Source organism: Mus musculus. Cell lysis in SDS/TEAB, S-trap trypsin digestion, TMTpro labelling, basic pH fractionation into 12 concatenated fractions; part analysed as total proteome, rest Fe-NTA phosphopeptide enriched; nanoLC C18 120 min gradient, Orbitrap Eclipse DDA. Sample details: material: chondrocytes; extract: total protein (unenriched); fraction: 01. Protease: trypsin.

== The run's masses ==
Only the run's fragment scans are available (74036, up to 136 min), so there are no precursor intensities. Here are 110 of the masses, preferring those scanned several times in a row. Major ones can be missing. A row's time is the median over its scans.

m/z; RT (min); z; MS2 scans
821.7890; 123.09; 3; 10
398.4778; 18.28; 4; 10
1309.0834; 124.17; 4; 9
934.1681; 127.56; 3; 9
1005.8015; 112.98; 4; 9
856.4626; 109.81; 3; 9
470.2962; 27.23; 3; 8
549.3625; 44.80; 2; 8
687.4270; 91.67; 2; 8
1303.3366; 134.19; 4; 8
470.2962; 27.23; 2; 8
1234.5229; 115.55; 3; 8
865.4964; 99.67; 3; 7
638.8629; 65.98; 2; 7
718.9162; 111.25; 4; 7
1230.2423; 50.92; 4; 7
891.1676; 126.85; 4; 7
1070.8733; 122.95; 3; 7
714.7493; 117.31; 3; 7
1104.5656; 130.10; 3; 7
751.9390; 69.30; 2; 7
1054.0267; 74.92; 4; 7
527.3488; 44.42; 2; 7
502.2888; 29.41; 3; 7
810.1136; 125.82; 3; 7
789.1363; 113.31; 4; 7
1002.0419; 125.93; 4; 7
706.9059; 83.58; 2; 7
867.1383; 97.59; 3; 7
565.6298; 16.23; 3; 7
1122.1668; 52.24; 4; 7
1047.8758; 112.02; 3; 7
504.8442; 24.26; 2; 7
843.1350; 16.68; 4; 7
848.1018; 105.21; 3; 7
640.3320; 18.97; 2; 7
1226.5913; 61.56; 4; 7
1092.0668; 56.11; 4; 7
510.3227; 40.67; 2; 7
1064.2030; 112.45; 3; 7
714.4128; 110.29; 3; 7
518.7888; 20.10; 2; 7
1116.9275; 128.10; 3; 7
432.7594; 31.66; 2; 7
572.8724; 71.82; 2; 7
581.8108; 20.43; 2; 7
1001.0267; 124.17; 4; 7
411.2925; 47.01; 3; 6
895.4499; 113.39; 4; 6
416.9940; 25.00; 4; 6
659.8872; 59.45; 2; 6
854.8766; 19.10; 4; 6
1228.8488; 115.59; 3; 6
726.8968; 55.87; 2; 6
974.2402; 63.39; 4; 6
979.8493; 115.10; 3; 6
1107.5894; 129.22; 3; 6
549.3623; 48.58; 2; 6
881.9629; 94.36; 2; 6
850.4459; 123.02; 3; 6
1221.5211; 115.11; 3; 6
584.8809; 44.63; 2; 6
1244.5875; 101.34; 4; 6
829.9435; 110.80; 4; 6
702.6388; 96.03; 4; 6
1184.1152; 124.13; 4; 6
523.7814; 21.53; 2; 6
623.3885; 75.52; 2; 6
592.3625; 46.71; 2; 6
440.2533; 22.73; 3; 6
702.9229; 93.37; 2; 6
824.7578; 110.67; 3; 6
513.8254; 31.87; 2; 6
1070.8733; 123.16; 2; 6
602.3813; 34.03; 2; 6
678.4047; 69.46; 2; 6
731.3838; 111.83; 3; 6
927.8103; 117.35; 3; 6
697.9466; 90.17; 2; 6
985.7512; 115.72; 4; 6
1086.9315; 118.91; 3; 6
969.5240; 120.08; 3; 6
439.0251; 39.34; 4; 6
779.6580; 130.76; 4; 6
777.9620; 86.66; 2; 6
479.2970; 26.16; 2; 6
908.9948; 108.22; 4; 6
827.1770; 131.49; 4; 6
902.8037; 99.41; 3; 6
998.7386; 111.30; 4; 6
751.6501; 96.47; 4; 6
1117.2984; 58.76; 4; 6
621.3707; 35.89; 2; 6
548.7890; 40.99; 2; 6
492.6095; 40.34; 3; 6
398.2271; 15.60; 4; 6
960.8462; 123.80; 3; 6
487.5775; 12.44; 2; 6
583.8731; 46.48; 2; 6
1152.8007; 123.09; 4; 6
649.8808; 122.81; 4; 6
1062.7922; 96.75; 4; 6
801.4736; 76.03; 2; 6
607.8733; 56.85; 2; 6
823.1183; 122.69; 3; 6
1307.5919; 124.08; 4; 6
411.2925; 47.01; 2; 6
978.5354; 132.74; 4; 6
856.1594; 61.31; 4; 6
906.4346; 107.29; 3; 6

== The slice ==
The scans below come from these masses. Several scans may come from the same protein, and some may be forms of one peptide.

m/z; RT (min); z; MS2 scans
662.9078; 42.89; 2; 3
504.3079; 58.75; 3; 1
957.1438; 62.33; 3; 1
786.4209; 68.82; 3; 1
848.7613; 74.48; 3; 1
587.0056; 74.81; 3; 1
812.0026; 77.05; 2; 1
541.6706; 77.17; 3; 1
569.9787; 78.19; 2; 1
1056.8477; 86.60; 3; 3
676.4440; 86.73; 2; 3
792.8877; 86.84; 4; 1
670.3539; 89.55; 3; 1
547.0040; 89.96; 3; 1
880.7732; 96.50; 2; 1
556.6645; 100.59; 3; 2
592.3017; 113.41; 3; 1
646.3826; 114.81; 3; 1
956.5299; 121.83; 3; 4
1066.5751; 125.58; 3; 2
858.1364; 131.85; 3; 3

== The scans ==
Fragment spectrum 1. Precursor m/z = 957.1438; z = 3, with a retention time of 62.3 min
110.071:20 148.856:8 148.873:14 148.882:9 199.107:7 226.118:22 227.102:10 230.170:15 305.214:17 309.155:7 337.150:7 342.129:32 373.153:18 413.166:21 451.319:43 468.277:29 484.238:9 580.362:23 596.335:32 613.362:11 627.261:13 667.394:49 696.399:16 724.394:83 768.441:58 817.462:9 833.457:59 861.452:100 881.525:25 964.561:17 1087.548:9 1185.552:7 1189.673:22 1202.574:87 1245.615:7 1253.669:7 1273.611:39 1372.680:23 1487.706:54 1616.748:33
Peak annotations:
451.319: y1
580.362: y2
667.394: y3
768.441: y4
881.525: y5
1253.669: y8
468.277: b1
596.335: b2
724.394: b3
861.452: b4
1087.548: b6
1202.574: b7
1273.611: b8
1372.680: b9
1487.706: b10
1616.748: b11
964.561: y6-CH4SO
1189.673: y8-CH4SO
1185.552: b7-NH3
696.399: a3
833.457: a4
1245.615: a8
199.107: int. PE-CO
226.118: int. PQ
227.102: int. PE
342.129: int. PED
373.153: int. PQM(ox)
413.166: int. PEDA
627.261: int. PEDAVD
110.071: immonium H
305.214: tag ion
Proposed sequence: (tmtpro)-YQQHPEDAVDEPQM(ox)LTSEK(tmtpro) (confidence 0.99)
Protein: DNA (cytosine-5)-methyltransferase 1 (Dnmt1, P13864)

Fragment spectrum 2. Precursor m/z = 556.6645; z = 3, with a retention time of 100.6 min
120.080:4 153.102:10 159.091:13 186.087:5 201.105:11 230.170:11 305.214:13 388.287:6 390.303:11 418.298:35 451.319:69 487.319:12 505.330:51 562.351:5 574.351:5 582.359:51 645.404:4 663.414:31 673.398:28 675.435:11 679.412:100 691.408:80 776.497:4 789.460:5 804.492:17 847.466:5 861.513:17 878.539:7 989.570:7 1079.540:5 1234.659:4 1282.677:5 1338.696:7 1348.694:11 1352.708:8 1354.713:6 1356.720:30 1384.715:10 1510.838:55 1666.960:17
Peak annotations:
451.319: y1
582.359: y2
679.412: y3
418.298: b1
505.330: b2
691.408: b3
804.492: b4
861.513: b5
989.570: b6
789.460: y4-H2O
847.466: y5-NH3
487.319: b2-H2O
673.398: b3-H2O
390.303: a1
663.414: a3
776.497: a4
186.087: int. GQ
159.091: immonium W
305.214: tag ion
Proposed sequence: (tmtpro)-ISWLGQPMK(tmtpro) (confidence 0.99)
Protein: DNA (cytosine-5)-methyltransferase 1 (Dnmt1, P13864)

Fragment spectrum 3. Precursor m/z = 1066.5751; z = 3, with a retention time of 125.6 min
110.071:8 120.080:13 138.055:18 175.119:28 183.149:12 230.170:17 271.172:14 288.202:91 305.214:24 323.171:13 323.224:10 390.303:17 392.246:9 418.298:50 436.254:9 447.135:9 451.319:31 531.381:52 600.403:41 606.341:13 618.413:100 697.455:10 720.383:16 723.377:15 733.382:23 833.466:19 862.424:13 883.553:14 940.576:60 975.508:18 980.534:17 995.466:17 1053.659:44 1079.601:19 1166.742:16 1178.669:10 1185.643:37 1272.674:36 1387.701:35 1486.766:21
Peak annotations:
175.119: y1
288.202: y2
733.382: y7
862.424: y8
975.508: y9
1185.643: y11
1272.674: y12
1387.701: y13
1486.766: y14
418.298: b1
531.381: b2
618.413: b3
883.553: b6
940.576: b7
1053.659: b8
1166.742: b9
271.172: y2-NH3
600.403: b3-H2O
697.455: b4-H2O
390.303: a1
323.171: int. PPAG
436.254: int. PPAGL
447.135: int. SDED
305.214: tag ion
Proposed sequence: (tmtpro)-ILSPPAGLLSDEDVVDSPILESTAADLR (confidence 0.99)
Protein: Kinesin-like protein KIF20A (Kif20a, P97329)

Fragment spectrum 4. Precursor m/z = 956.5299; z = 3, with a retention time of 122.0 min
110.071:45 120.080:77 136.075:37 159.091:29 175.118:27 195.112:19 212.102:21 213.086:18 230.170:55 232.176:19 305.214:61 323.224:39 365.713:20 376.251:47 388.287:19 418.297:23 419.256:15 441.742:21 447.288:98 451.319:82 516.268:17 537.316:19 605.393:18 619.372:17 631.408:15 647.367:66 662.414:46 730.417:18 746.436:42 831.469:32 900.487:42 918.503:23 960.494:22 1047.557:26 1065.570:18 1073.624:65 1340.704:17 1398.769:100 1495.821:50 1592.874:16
Peak annotations:
451.319: y1
605.393: y3
662.414: y4
1073.624: y9
537.316: y9++
1398.769: y12
1495.821: y13
1592.874: y14
376.251: b1
447.288: b2
730.417: b4
831.469: b5
918.503: b6
1065.570: b7
900.487: b6-H2O
1047.557: b7-H2O
195.112: int. PP
212.102: int. GPG
120.080: immonium F
159.091: immonium W
305.214: tag ion
Proposed sequence: (tmtpro)-AAPWTSFLPPPPPMPGSGLGPGK(tmtpro) (confidence 0.99)
Protein: Survival motor neuron protein (Smn1, P97801)

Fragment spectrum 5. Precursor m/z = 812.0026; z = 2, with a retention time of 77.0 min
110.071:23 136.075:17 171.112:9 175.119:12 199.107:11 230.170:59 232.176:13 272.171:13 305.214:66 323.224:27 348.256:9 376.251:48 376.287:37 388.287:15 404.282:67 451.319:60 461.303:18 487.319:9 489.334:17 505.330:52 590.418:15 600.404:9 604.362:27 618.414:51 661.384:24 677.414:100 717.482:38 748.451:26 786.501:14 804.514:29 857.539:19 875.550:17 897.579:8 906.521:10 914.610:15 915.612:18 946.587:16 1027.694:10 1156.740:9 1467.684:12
Peak annotations:
451.319: y1
677.414: y3
748.451: y4
906.521: y6
404.282: b1
505.330: b2
618.414: b3
717.482: b4
804.514: b5
875.550: b6
946.587: b7
487.319: b2-H2O
600.404: b3-H2O
786.501: b5-H2O
857.539: b6-H2O
376.287: a1
590.418: a3
305.214: tag ion
Proposed sequence: (tmtpro)-VTLVSAAPEK(tmtpro) (confidence 0.99)
Protein: Acyl-coenzyme A thioesterase 13 (Acot13, Q9CQR4)

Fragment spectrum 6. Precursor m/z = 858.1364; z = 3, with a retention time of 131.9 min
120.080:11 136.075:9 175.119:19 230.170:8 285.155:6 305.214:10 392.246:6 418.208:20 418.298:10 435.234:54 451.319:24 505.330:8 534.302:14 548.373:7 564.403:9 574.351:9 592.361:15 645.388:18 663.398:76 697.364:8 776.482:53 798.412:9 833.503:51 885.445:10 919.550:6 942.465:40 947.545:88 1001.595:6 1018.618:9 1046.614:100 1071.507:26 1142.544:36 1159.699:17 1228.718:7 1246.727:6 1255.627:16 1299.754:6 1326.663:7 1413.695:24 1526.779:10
Peak annotations:
175.119: y1
435.234: y3
534.302: y4
697.364: y5
798.412: y6
885.445: y7
942.465: y8
1071.507: y9
1142.544: y10
1255.627: y11
1326.663: y12
1413.695: y13
1526.779: y14
392.246: b1
505.330: b2
592.361: b3
663.398: b4
776.482: b5
833.503: b6
947.545: b7
1046.614: b8
1159.699: b9
1246.727: b10
418.208: y3-NH3
574.351: b3-H2O
645.388: b4-H2O
1228.718: b10-H2O
1299.754: b11-H2O
919.550: a7
1018.618: a8
285.155: int. LGN
136.075: immonium Y
305.214: tag ion
Proposed sequence: (tmtpro)-SLSALGNVISALAEGSTYVPYR (confidence 0.99)
Protein: Kinesin-1 heavy chain (Kif5b, Q61768)

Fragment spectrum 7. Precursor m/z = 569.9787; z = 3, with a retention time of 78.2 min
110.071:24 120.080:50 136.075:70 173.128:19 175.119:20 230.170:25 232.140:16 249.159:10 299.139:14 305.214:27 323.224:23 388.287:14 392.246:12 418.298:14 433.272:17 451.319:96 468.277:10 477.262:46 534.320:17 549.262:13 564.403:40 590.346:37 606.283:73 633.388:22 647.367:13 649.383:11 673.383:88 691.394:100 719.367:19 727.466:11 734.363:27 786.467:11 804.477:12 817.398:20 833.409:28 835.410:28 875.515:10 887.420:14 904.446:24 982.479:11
Peak annotations:
175.119: y1
232.140: y2
549.262: y5
606.283: y6
719.367: y7
833.409: y8
904.446: y9
477.262: b2
590.346: b3
691.394: b4
804.477: b5
875.515: b6
887.420: y9-NH3
673.383: b4-H2O
786.467: b5-H2O
305.214: tag ion
Proposed sequence: (tmtpro)-GDLTIANLGTSEGR (confidence 0.99)
Protein: Hepatocyte growth factor receptor (Met, P16056)

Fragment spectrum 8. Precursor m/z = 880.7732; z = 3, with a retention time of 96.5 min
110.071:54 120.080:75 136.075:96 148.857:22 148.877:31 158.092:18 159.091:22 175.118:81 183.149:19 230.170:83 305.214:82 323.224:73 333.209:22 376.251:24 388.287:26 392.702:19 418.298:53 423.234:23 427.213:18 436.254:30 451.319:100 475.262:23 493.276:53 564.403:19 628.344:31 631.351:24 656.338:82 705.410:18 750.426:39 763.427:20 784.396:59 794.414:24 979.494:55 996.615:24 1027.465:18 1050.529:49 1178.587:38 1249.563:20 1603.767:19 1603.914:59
Peak annotations:
175.118: y1
475.262: y4
631.351: y6
794.414: y7
979.494: y9
1050.529: y10
1178.587: y11
436.254: b1
493.276: b2
656.338: b3
784.396: b4
1249.563: b8
158.092: y1-NH3
1027.465: b6-H2O
628.344: a3
120.080: immonium F
136.075: immonium Y
305.214: tag ion
Proposed sequence: (tmtpro)-MGYQC(cam)TFGVLQAGQYGVAQTR isolated at M+1 (confidence 0.99)
Protein: DNA (cytosine-5)-methyltransferase 1 (Dnmt1, P13864)

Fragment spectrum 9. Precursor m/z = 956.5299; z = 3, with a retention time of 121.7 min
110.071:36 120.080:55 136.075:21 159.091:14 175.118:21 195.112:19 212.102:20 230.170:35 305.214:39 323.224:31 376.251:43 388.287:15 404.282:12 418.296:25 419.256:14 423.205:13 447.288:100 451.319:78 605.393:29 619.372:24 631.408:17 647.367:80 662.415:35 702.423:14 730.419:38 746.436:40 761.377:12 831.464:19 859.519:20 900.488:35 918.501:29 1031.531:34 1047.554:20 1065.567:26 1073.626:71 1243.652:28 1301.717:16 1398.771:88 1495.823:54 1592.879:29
The same precursor as scan 4 and at about the same time. The peaks in common include that scan's b7, y1, y3, y4, y9, y12, y13 and y14.
Peak annotations:
451.319: y1
605.393: y3
662.415: y4
1073.626: y9
1301.717: y11
1398.771: y12
1495.823: y13
1592.879: y14
376.251: b1
447.288: b2
730.419: b4
831.464: b5
918.501: b6
1065.567: b7
900.488: b6-H2O
1047.554: b7-H2O
702.423: a4
195.112: int. PP
212.102: int. GPG
423.205: int. PPPM
120.080: immonium F
159.091: immonium W
305.214: tag ion
Proposed sequence: (tmtpro)-AAPWTSFLPPPPPMPGSGLGPGK(tmtpro) (confidence 0.99)
Protein: Survival motor neuron protein (Smn1, P97801)

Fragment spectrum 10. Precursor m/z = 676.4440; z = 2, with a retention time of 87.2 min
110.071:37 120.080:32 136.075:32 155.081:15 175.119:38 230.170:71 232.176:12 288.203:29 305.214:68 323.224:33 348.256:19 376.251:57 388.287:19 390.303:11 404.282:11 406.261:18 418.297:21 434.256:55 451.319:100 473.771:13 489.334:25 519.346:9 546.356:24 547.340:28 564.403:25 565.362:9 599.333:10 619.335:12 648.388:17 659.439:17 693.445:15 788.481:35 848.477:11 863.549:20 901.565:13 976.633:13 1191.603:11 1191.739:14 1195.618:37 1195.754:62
Peak annotations:
451.319: y1
564.403: y2
693.445: y3
863.549: y5
976.633: y6
376.251: b1
489.334: b2
546.356: b3
659.439: b4
788.481: b5
901.565: b6
348.256: a1
305.214: tag ion
Proposed sequence: (tmtpro)-AIGLEIK(tmtpro) (confidence 0.99)
Protein: DNA (cytosine-5)-methyltransferase 1 (Dnmt1, P13864)

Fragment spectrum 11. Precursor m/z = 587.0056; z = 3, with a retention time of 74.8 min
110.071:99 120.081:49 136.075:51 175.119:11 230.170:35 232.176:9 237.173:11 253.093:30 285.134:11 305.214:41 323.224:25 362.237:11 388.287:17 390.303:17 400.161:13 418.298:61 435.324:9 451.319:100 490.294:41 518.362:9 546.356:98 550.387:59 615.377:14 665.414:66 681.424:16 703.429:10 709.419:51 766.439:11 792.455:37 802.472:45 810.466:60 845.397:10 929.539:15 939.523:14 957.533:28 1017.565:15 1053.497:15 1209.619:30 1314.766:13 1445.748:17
Peak annotations:
451.319: y1
550.387: y2
665.414: y3
802.472: y4
418.298: b1
546.356: b2
709.419: b3
810.466: b4
957.533: b5
1209.619: b7
792.455: b4-H2O
939.523: b5-H2O
390.303: a1
518.362: a2
681.424: a3
929.539: a5
253.093: int. HD
285.134: int. FH
400.161: int. FHD
110.071: immonium H
120.081: immonium F
136.075: immonium Y
305.214: tag ion
Proposed sequence: (tmtpro)-LQYTFHDVK(tmtpro) (confidence 0.99)
Protein: DNA (cytosine-5)-methyltransferase 1 (Dnmt1, P13864)

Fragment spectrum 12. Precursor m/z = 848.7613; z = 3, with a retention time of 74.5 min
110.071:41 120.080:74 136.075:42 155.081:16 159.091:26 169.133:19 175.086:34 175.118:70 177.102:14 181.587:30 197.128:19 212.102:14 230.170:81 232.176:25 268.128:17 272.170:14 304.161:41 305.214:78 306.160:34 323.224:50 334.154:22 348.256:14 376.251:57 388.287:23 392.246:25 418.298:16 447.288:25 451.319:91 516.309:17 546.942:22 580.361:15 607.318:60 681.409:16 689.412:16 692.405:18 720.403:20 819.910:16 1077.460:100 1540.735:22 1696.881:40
Peak annotations:
451.319: y1
580.361: y2
681.409: y3
305.214: tag ion
Proposed sequence: (tmtpro)-ETEEESETPVEADLTEK(tmtpro) (confidence 0.60)
Protein: Metastasis-associated protein MTA3 (Mta3, Q924K8), if the peptide is right

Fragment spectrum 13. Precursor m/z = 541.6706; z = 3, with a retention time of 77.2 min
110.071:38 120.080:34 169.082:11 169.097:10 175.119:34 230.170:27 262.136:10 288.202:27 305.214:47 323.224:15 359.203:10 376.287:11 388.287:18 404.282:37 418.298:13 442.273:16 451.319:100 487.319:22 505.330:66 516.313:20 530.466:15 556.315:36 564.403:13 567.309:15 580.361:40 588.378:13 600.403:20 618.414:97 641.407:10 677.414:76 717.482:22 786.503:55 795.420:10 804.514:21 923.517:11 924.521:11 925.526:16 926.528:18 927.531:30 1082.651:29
The same neutral mass as scan 5, at another charge and at about the same time. The peaks in common include that scan's b1, b2, b3, b4, b5, y1 and y3.
Peak annotations:
451.319: y1
580.361: y2
677.414: y3
404.282: b1
505.330: b2
618.414: b3
717.482: b4
804.514: b5
487.319: b2-H2O
600.403: b3-H2O
786.503: b5-H2O
376.287: a1
169.097: int. AP
305.214: tag ion
Proposed sequence: (tmtpro)-VTLVSAAPEK(tmtpro) (confidence 0.99)
Protein: Acyl-coenzyme A thioesterase 13 (Acot13, Q9CQR4)

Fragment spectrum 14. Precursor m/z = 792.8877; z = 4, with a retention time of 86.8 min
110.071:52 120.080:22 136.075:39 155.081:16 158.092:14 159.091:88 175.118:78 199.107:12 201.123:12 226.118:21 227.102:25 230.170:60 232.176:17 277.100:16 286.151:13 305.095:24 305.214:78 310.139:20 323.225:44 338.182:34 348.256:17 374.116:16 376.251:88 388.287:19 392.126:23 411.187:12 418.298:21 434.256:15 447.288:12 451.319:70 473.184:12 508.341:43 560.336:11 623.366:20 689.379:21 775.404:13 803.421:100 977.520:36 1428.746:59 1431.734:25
Peak annotations:
451.319: y1
508.341: y2
623.366: y3
977.520: y7
376.251: b1
560.336: b3
689.379: b4
803.421: b5
348.256: a1
226.118: int. PGA
159.091: immonium W
305.214: tag ion
Proposed sequence: (tmtpro)-APSENWAMEGGTDPETTLPGAEDGK(tmtpro) (confidence 0.90)
Protein: DNA (cytosine-5)-methyltransferase 1 (Dnmt1, P13864)

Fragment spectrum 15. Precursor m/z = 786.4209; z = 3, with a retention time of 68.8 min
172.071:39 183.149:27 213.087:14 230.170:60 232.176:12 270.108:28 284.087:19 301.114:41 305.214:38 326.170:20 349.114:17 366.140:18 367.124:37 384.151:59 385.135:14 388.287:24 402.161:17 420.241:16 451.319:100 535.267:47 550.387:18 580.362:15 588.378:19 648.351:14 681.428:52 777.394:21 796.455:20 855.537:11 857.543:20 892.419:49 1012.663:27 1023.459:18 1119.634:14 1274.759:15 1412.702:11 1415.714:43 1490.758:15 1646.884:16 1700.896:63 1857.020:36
Peak annotations:
451.319: y1
580.362: y2
1012.663: y3
1274.759: y5
1646.884: y8
1857.020: y10
172.071: b2
301.114: b3
402.161: b4
284.087: b3-NH3
384.151: b4-H2O
385.135: b4-NH3
326.170: int. PID
305.214: tag ion
Proposed sequence: NGETVPIDEQFDK(tmtpro)EK(tmtpro) (confidence 0.99)
Protein: Kinesin-1 heavy chain (Kif5b, Q61768)

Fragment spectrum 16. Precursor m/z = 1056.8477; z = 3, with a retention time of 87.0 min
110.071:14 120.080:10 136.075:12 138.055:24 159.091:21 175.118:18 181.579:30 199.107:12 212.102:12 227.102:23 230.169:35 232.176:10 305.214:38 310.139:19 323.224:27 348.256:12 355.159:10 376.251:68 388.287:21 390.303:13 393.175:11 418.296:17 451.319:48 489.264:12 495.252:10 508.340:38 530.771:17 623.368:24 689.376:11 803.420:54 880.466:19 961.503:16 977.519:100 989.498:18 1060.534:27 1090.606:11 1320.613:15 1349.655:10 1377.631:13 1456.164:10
Same neutral mass as scan 14, in a different charge state and at about the same time. Shared peaks include that scan's b1, b4, b5, y1, y2, y3 and y7.
Peak annotations:
451.319: y1
508.340: y2
623.368: y3
880.466: y6
977.519: y7
489.264: y7++
1090.606: y8
376.251: b1
689.376: b4
803.420: b5
989.498: b6
1060.534: b7
1320.613: b9
1377.631: b10
348.256: a1
961.503: a6
199.107: int. PE-CO
227.102: int. PE
355.159: int. PGAE
159.091: immonium W
305.214: tag ion
Proposed sequence: (tmtpro)-APSENWAMEGGTDPETTLPGAEDGK(tmtpro) (confidence 0.99)
Protein: DNA (cytosine-5)-methyltransferase 1 (Dnmt1, P13864)

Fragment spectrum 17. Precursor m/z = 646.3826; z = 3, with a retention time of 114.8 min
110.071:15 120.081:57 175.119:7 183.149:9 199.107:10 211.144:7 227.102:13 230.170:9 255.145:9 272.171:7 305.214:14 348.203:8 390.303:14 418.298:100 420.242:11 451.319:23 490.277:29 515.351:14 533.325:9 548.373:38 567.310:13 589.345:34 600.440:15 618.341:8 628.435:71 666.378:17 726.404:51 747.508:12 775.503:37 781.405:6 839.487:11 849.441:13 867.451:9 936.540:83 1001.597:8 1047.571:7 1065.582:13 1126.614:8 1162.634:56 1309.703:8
Peak annotations:
175.119: y1
272.171: y2
490.277: y4
589.345: y5
726.404: y6
839.487: y7
936.540: y8
1065.582: y9
1162.634: y10
1309.703: y11
418.298: b1
515.351: b2
628.435: b3
775.503: b4
1001.597: b6
255.145: y2-NH3
1047.571: y9-H2O
390.303: a1
600.440: a3
747.508: a4
183.149: int. PL-CO
199.107: int. PE-CO
211.144: int. PL
227.102: int. PE
348.203: int. PLH
110.071: immonium H
120.081: immonium F
305.214: tag ion
Proposed sequence: (tmtpro)-LPLFPEPLHVFAPR (confidence 0.99)
Protein: DNA (cytosine-5)-methyltransferase 1 (Dnmt1, P13864)

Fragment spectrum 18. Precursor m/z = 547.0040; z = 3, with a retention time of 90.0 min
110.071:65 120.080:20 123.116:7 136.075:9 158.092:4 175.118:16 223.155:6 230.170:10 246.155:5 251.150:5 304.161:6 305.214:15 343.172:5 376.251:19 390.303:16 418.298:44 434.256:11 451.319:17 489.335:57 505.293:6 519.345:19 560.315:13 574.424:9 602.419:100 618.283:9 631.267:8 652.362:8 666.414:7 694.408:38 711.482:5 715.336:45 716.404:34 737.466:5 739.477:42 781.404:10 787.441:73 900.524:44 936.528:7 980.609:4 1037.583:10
Peak annotations:
175.118: y1
560.315: y5
716.404: y7
787.441: y8
900.524: y9
1037.583: y10
376.251: b1
489.335: b2
602.419: b3
739.477: b4
158.092: y1-NH3
343.172: y3-NH3
574.424: a3
711.482: a4
223.155: int. IH-CO
251.150: int. IH
110.071: immonium H
305.214: tag ion
Proposed sequence: (tmtpro)-ALIHLAGVSLGQR (confidence 0.99)
Protein: DNA (cytosine-5)-methyltransferase 1 (Dnmt1, P13864)

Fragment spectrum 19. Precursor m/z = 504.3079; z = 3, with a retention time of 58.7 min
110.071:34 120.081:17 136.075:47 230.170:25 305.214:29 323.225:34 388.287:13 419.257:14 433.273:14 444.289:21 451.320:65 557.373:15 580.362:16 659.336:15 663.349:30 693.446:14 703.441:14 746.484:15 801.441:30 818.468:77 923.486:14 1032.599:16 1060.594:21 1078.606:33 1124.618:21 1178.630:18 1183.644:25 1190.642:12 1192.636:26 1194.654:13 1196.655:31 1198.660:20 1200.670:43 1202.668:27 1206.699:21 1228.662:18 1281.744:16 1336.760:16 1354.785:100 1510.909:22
Peak annotations:
451.320: y1
580.362: y2
693.446: y3
703.441: b3
818.468: b4
1060.594: b6
557.373: b2-NH3
801.441: b4-NH3
1032.599: a6
1510.909: parent
305.214: tag ion
Proposed sequence: (tmtpro)-RIEDLEK(tmtpro) (confidence 0.98)
Protein: PRKC apoptosis WT1 regulator protein (Pawr, Q925B0)

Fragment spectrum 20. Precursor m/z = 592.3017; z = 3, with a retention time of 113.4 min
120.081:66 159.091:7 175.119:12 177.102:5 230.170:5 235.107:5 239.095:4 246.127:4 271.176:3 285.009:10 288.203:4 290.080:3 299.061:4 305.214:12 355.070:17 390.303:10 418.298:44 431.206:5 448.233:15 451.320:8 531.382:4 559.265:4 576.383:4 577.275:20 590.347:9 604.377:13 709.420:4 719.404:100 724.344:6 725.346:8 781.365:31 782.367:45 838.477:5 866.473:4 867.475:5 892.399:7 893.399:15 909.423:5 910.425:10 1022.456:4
Peak annotations:
175.119: y1
288.203: y2
448.233: y3
577.275: y4
724.344: y5
781.365: y6
909.423: y7
418.298: b1
604.377: b2
719.404: b3
866.473: b4
271.176: y2-NH3
431.206: y3-NH3
559.265: y4-H2O
892.399: y7-NH3
390.303: a1
576.383: a2
838.477: a4
290.080: int. EC(cam)
120.081: immonium F
159.091: immonium W
305.214: tag ion
Proposed sequence: (tmtpro)-LWDFQGFEC(cam)IR (confidence 0.99)
Protein: Platelet-activating factor acetylhydrolase IB subunit beta (Pafah1b1, P63005)

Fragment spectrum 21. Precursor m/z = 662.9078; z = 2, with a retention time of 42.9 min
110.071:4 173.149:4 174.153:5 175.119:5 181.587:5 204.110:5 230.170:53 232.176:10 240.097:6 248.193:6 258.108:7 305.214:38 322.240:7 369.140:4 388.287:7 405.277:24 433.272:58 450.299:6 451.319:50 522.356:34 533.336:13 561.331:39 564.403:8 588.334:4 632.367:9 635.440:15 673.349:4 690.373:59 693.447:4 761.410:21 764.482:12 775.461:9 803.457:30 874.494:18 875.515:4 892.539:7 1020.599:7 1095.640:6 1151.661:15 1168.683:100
Peak annotations: -
Proposed sequence: no peptide assigned

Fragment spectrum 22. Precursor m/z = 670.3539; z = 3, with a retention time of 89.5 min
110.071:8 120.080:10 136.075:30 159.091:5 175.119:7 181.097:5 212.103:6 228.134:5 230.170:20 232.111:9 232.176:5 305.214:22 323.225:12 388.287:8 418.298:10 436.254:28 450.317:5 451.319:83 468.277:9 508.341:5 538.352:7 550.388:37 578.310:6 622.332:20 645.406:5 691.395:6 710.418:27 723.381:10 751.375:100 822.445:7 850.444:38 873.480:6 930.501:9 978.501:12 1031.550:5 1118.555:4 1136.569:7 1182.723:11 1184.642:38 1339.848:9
Peak annotations:
451.319: y1
550.388: y2
710.418: y3
873.480: y4
930.501: y5
1031.550: y6
436.254: b1
622.332: b2
751.375: b3
850.444: b4
978.501: b5
1136.569: b7
1118.555: b7-H2O
723.381: a3
822.445: a4
228.134: int. VQ
136.075: immonium Y
159.091: immonium W
305.214: tag ion
Proposed sequence: (tmtpro)-MWEVQTGYC(cam)VK(tmtpro) (confidence 0.99)
Protein: Platelet-activating factor acetylhydrolase IB subunit beta (Pafah1b1, P63005)

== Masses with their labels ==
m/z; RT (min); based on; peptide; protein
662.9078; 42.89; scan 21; unassigned; -
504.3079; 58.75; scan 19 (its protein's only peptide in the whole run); (tmtpro)-RIEDLEK(tmtpro); Pawr (rests on one peptide)
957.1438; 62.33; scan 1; (tmtpro)-YQQHPEDAVDEPQM(ox)LTSEK(tmtpro); Dnmt1
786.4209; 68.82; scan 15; NGETVPIDEQFDK(tmtpro)EK(tmtpro); Kif5b
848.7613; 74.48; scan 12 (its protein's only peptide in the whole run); (tmtpro)-ETEEESETPVEADLTEK(tmtpro) (uncertain); Mta3, if the peptide is right (rests on one peptide)
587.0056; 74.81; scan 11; (tmtpro)-LQYTFHDVK(tmtpro); Dnmt1
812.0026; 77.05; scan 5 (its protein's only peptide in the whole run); (tmtpro)-VTLVSAAPEK(tmtpro); Acot13 (rests on one peptide)
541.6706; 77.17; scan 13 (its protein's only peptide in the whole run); (tmtpro)-VTLVSAAPEK(tmtpro); Acot13 (rests on one peptide)
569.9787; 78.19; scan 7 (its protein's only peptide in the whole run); (tmtpro)-GDLTIANLGTSEGR; Met (rests on one peptide)
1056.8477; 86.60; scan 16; (tmtpro)-APSENWAMEGGTDPETTLPGAEDGK(tmtpro); Dnmt1
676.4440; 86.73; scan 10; (tmtpro)-AIGLEIK(tmtpro); Dnmt1
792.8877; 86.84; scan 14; (tmtpro)-APSENWAMEGGTDPETTLPGAEDGK(tmtpro); Dnmt1
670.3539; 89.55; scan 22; (tmtpro)-MWEVQTGYC(cam)VK(tmtpro); Pafah1b1
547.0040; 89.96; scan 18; (tmtpro)-ALIHLAGVSLGQR; Dnmt1
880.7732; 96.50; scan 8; (tmtpro)-MGYQC(cam)TFGVLQAGQYGVAQTR isolated at M+1; Dnmt1
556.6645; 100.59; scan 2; (tmtpro)-ISWLGQPMK(tmtpro); Dnmt1
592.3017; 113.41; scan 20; (tmtpro)-LWDFQGFEC(cam)IR; Pafah1b1
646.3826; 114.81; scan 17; (tmtpro)-LPLFPEPLHVFAPR; Dnmt1
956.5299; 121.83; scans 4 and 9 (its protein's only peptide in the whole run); (tmtpro)-AAPWTSFLPPPPPMPGSGLGPGK(tmtpro); Smn1 (rests on one peptide)
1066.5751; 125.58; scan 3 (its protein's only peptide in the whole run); (tmtpro)-ILSPPAGLLSDEDVVDSPILESTAADLR; Kif20a (rests on one peptide)
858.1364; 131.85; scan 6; (tmtpro)-SLSALGNVISALAEGSTYVPYR; Kif5b

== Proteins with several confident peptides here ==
- Scans 1, 2, 8, 10, 11, 14, 16, 17 and 18: 8 peptides of DNA (cytosine-5)-methyltransferase 1 (Dnmt1, P13864). These scans cover residues 373-391, 589-601, 734-742, 841-865, 1293-1313, 1327-1340, 1458-1466 and 1589-1595 of its 1620 residues.
- Scans 6 and 15: 2 peptides of Kinesin-1 heavy chain (Kif5b, Q61768). These scans cover residues 257-278 and 370-384 of its 963 residues.
- Scans 20 and 22: 2 peptides of Platelet-activating factor acetylhydrolase IB subunit beta (Pafah1b1, P63005). These scans cover residues 176-186 and 218-228 of its 410 residues.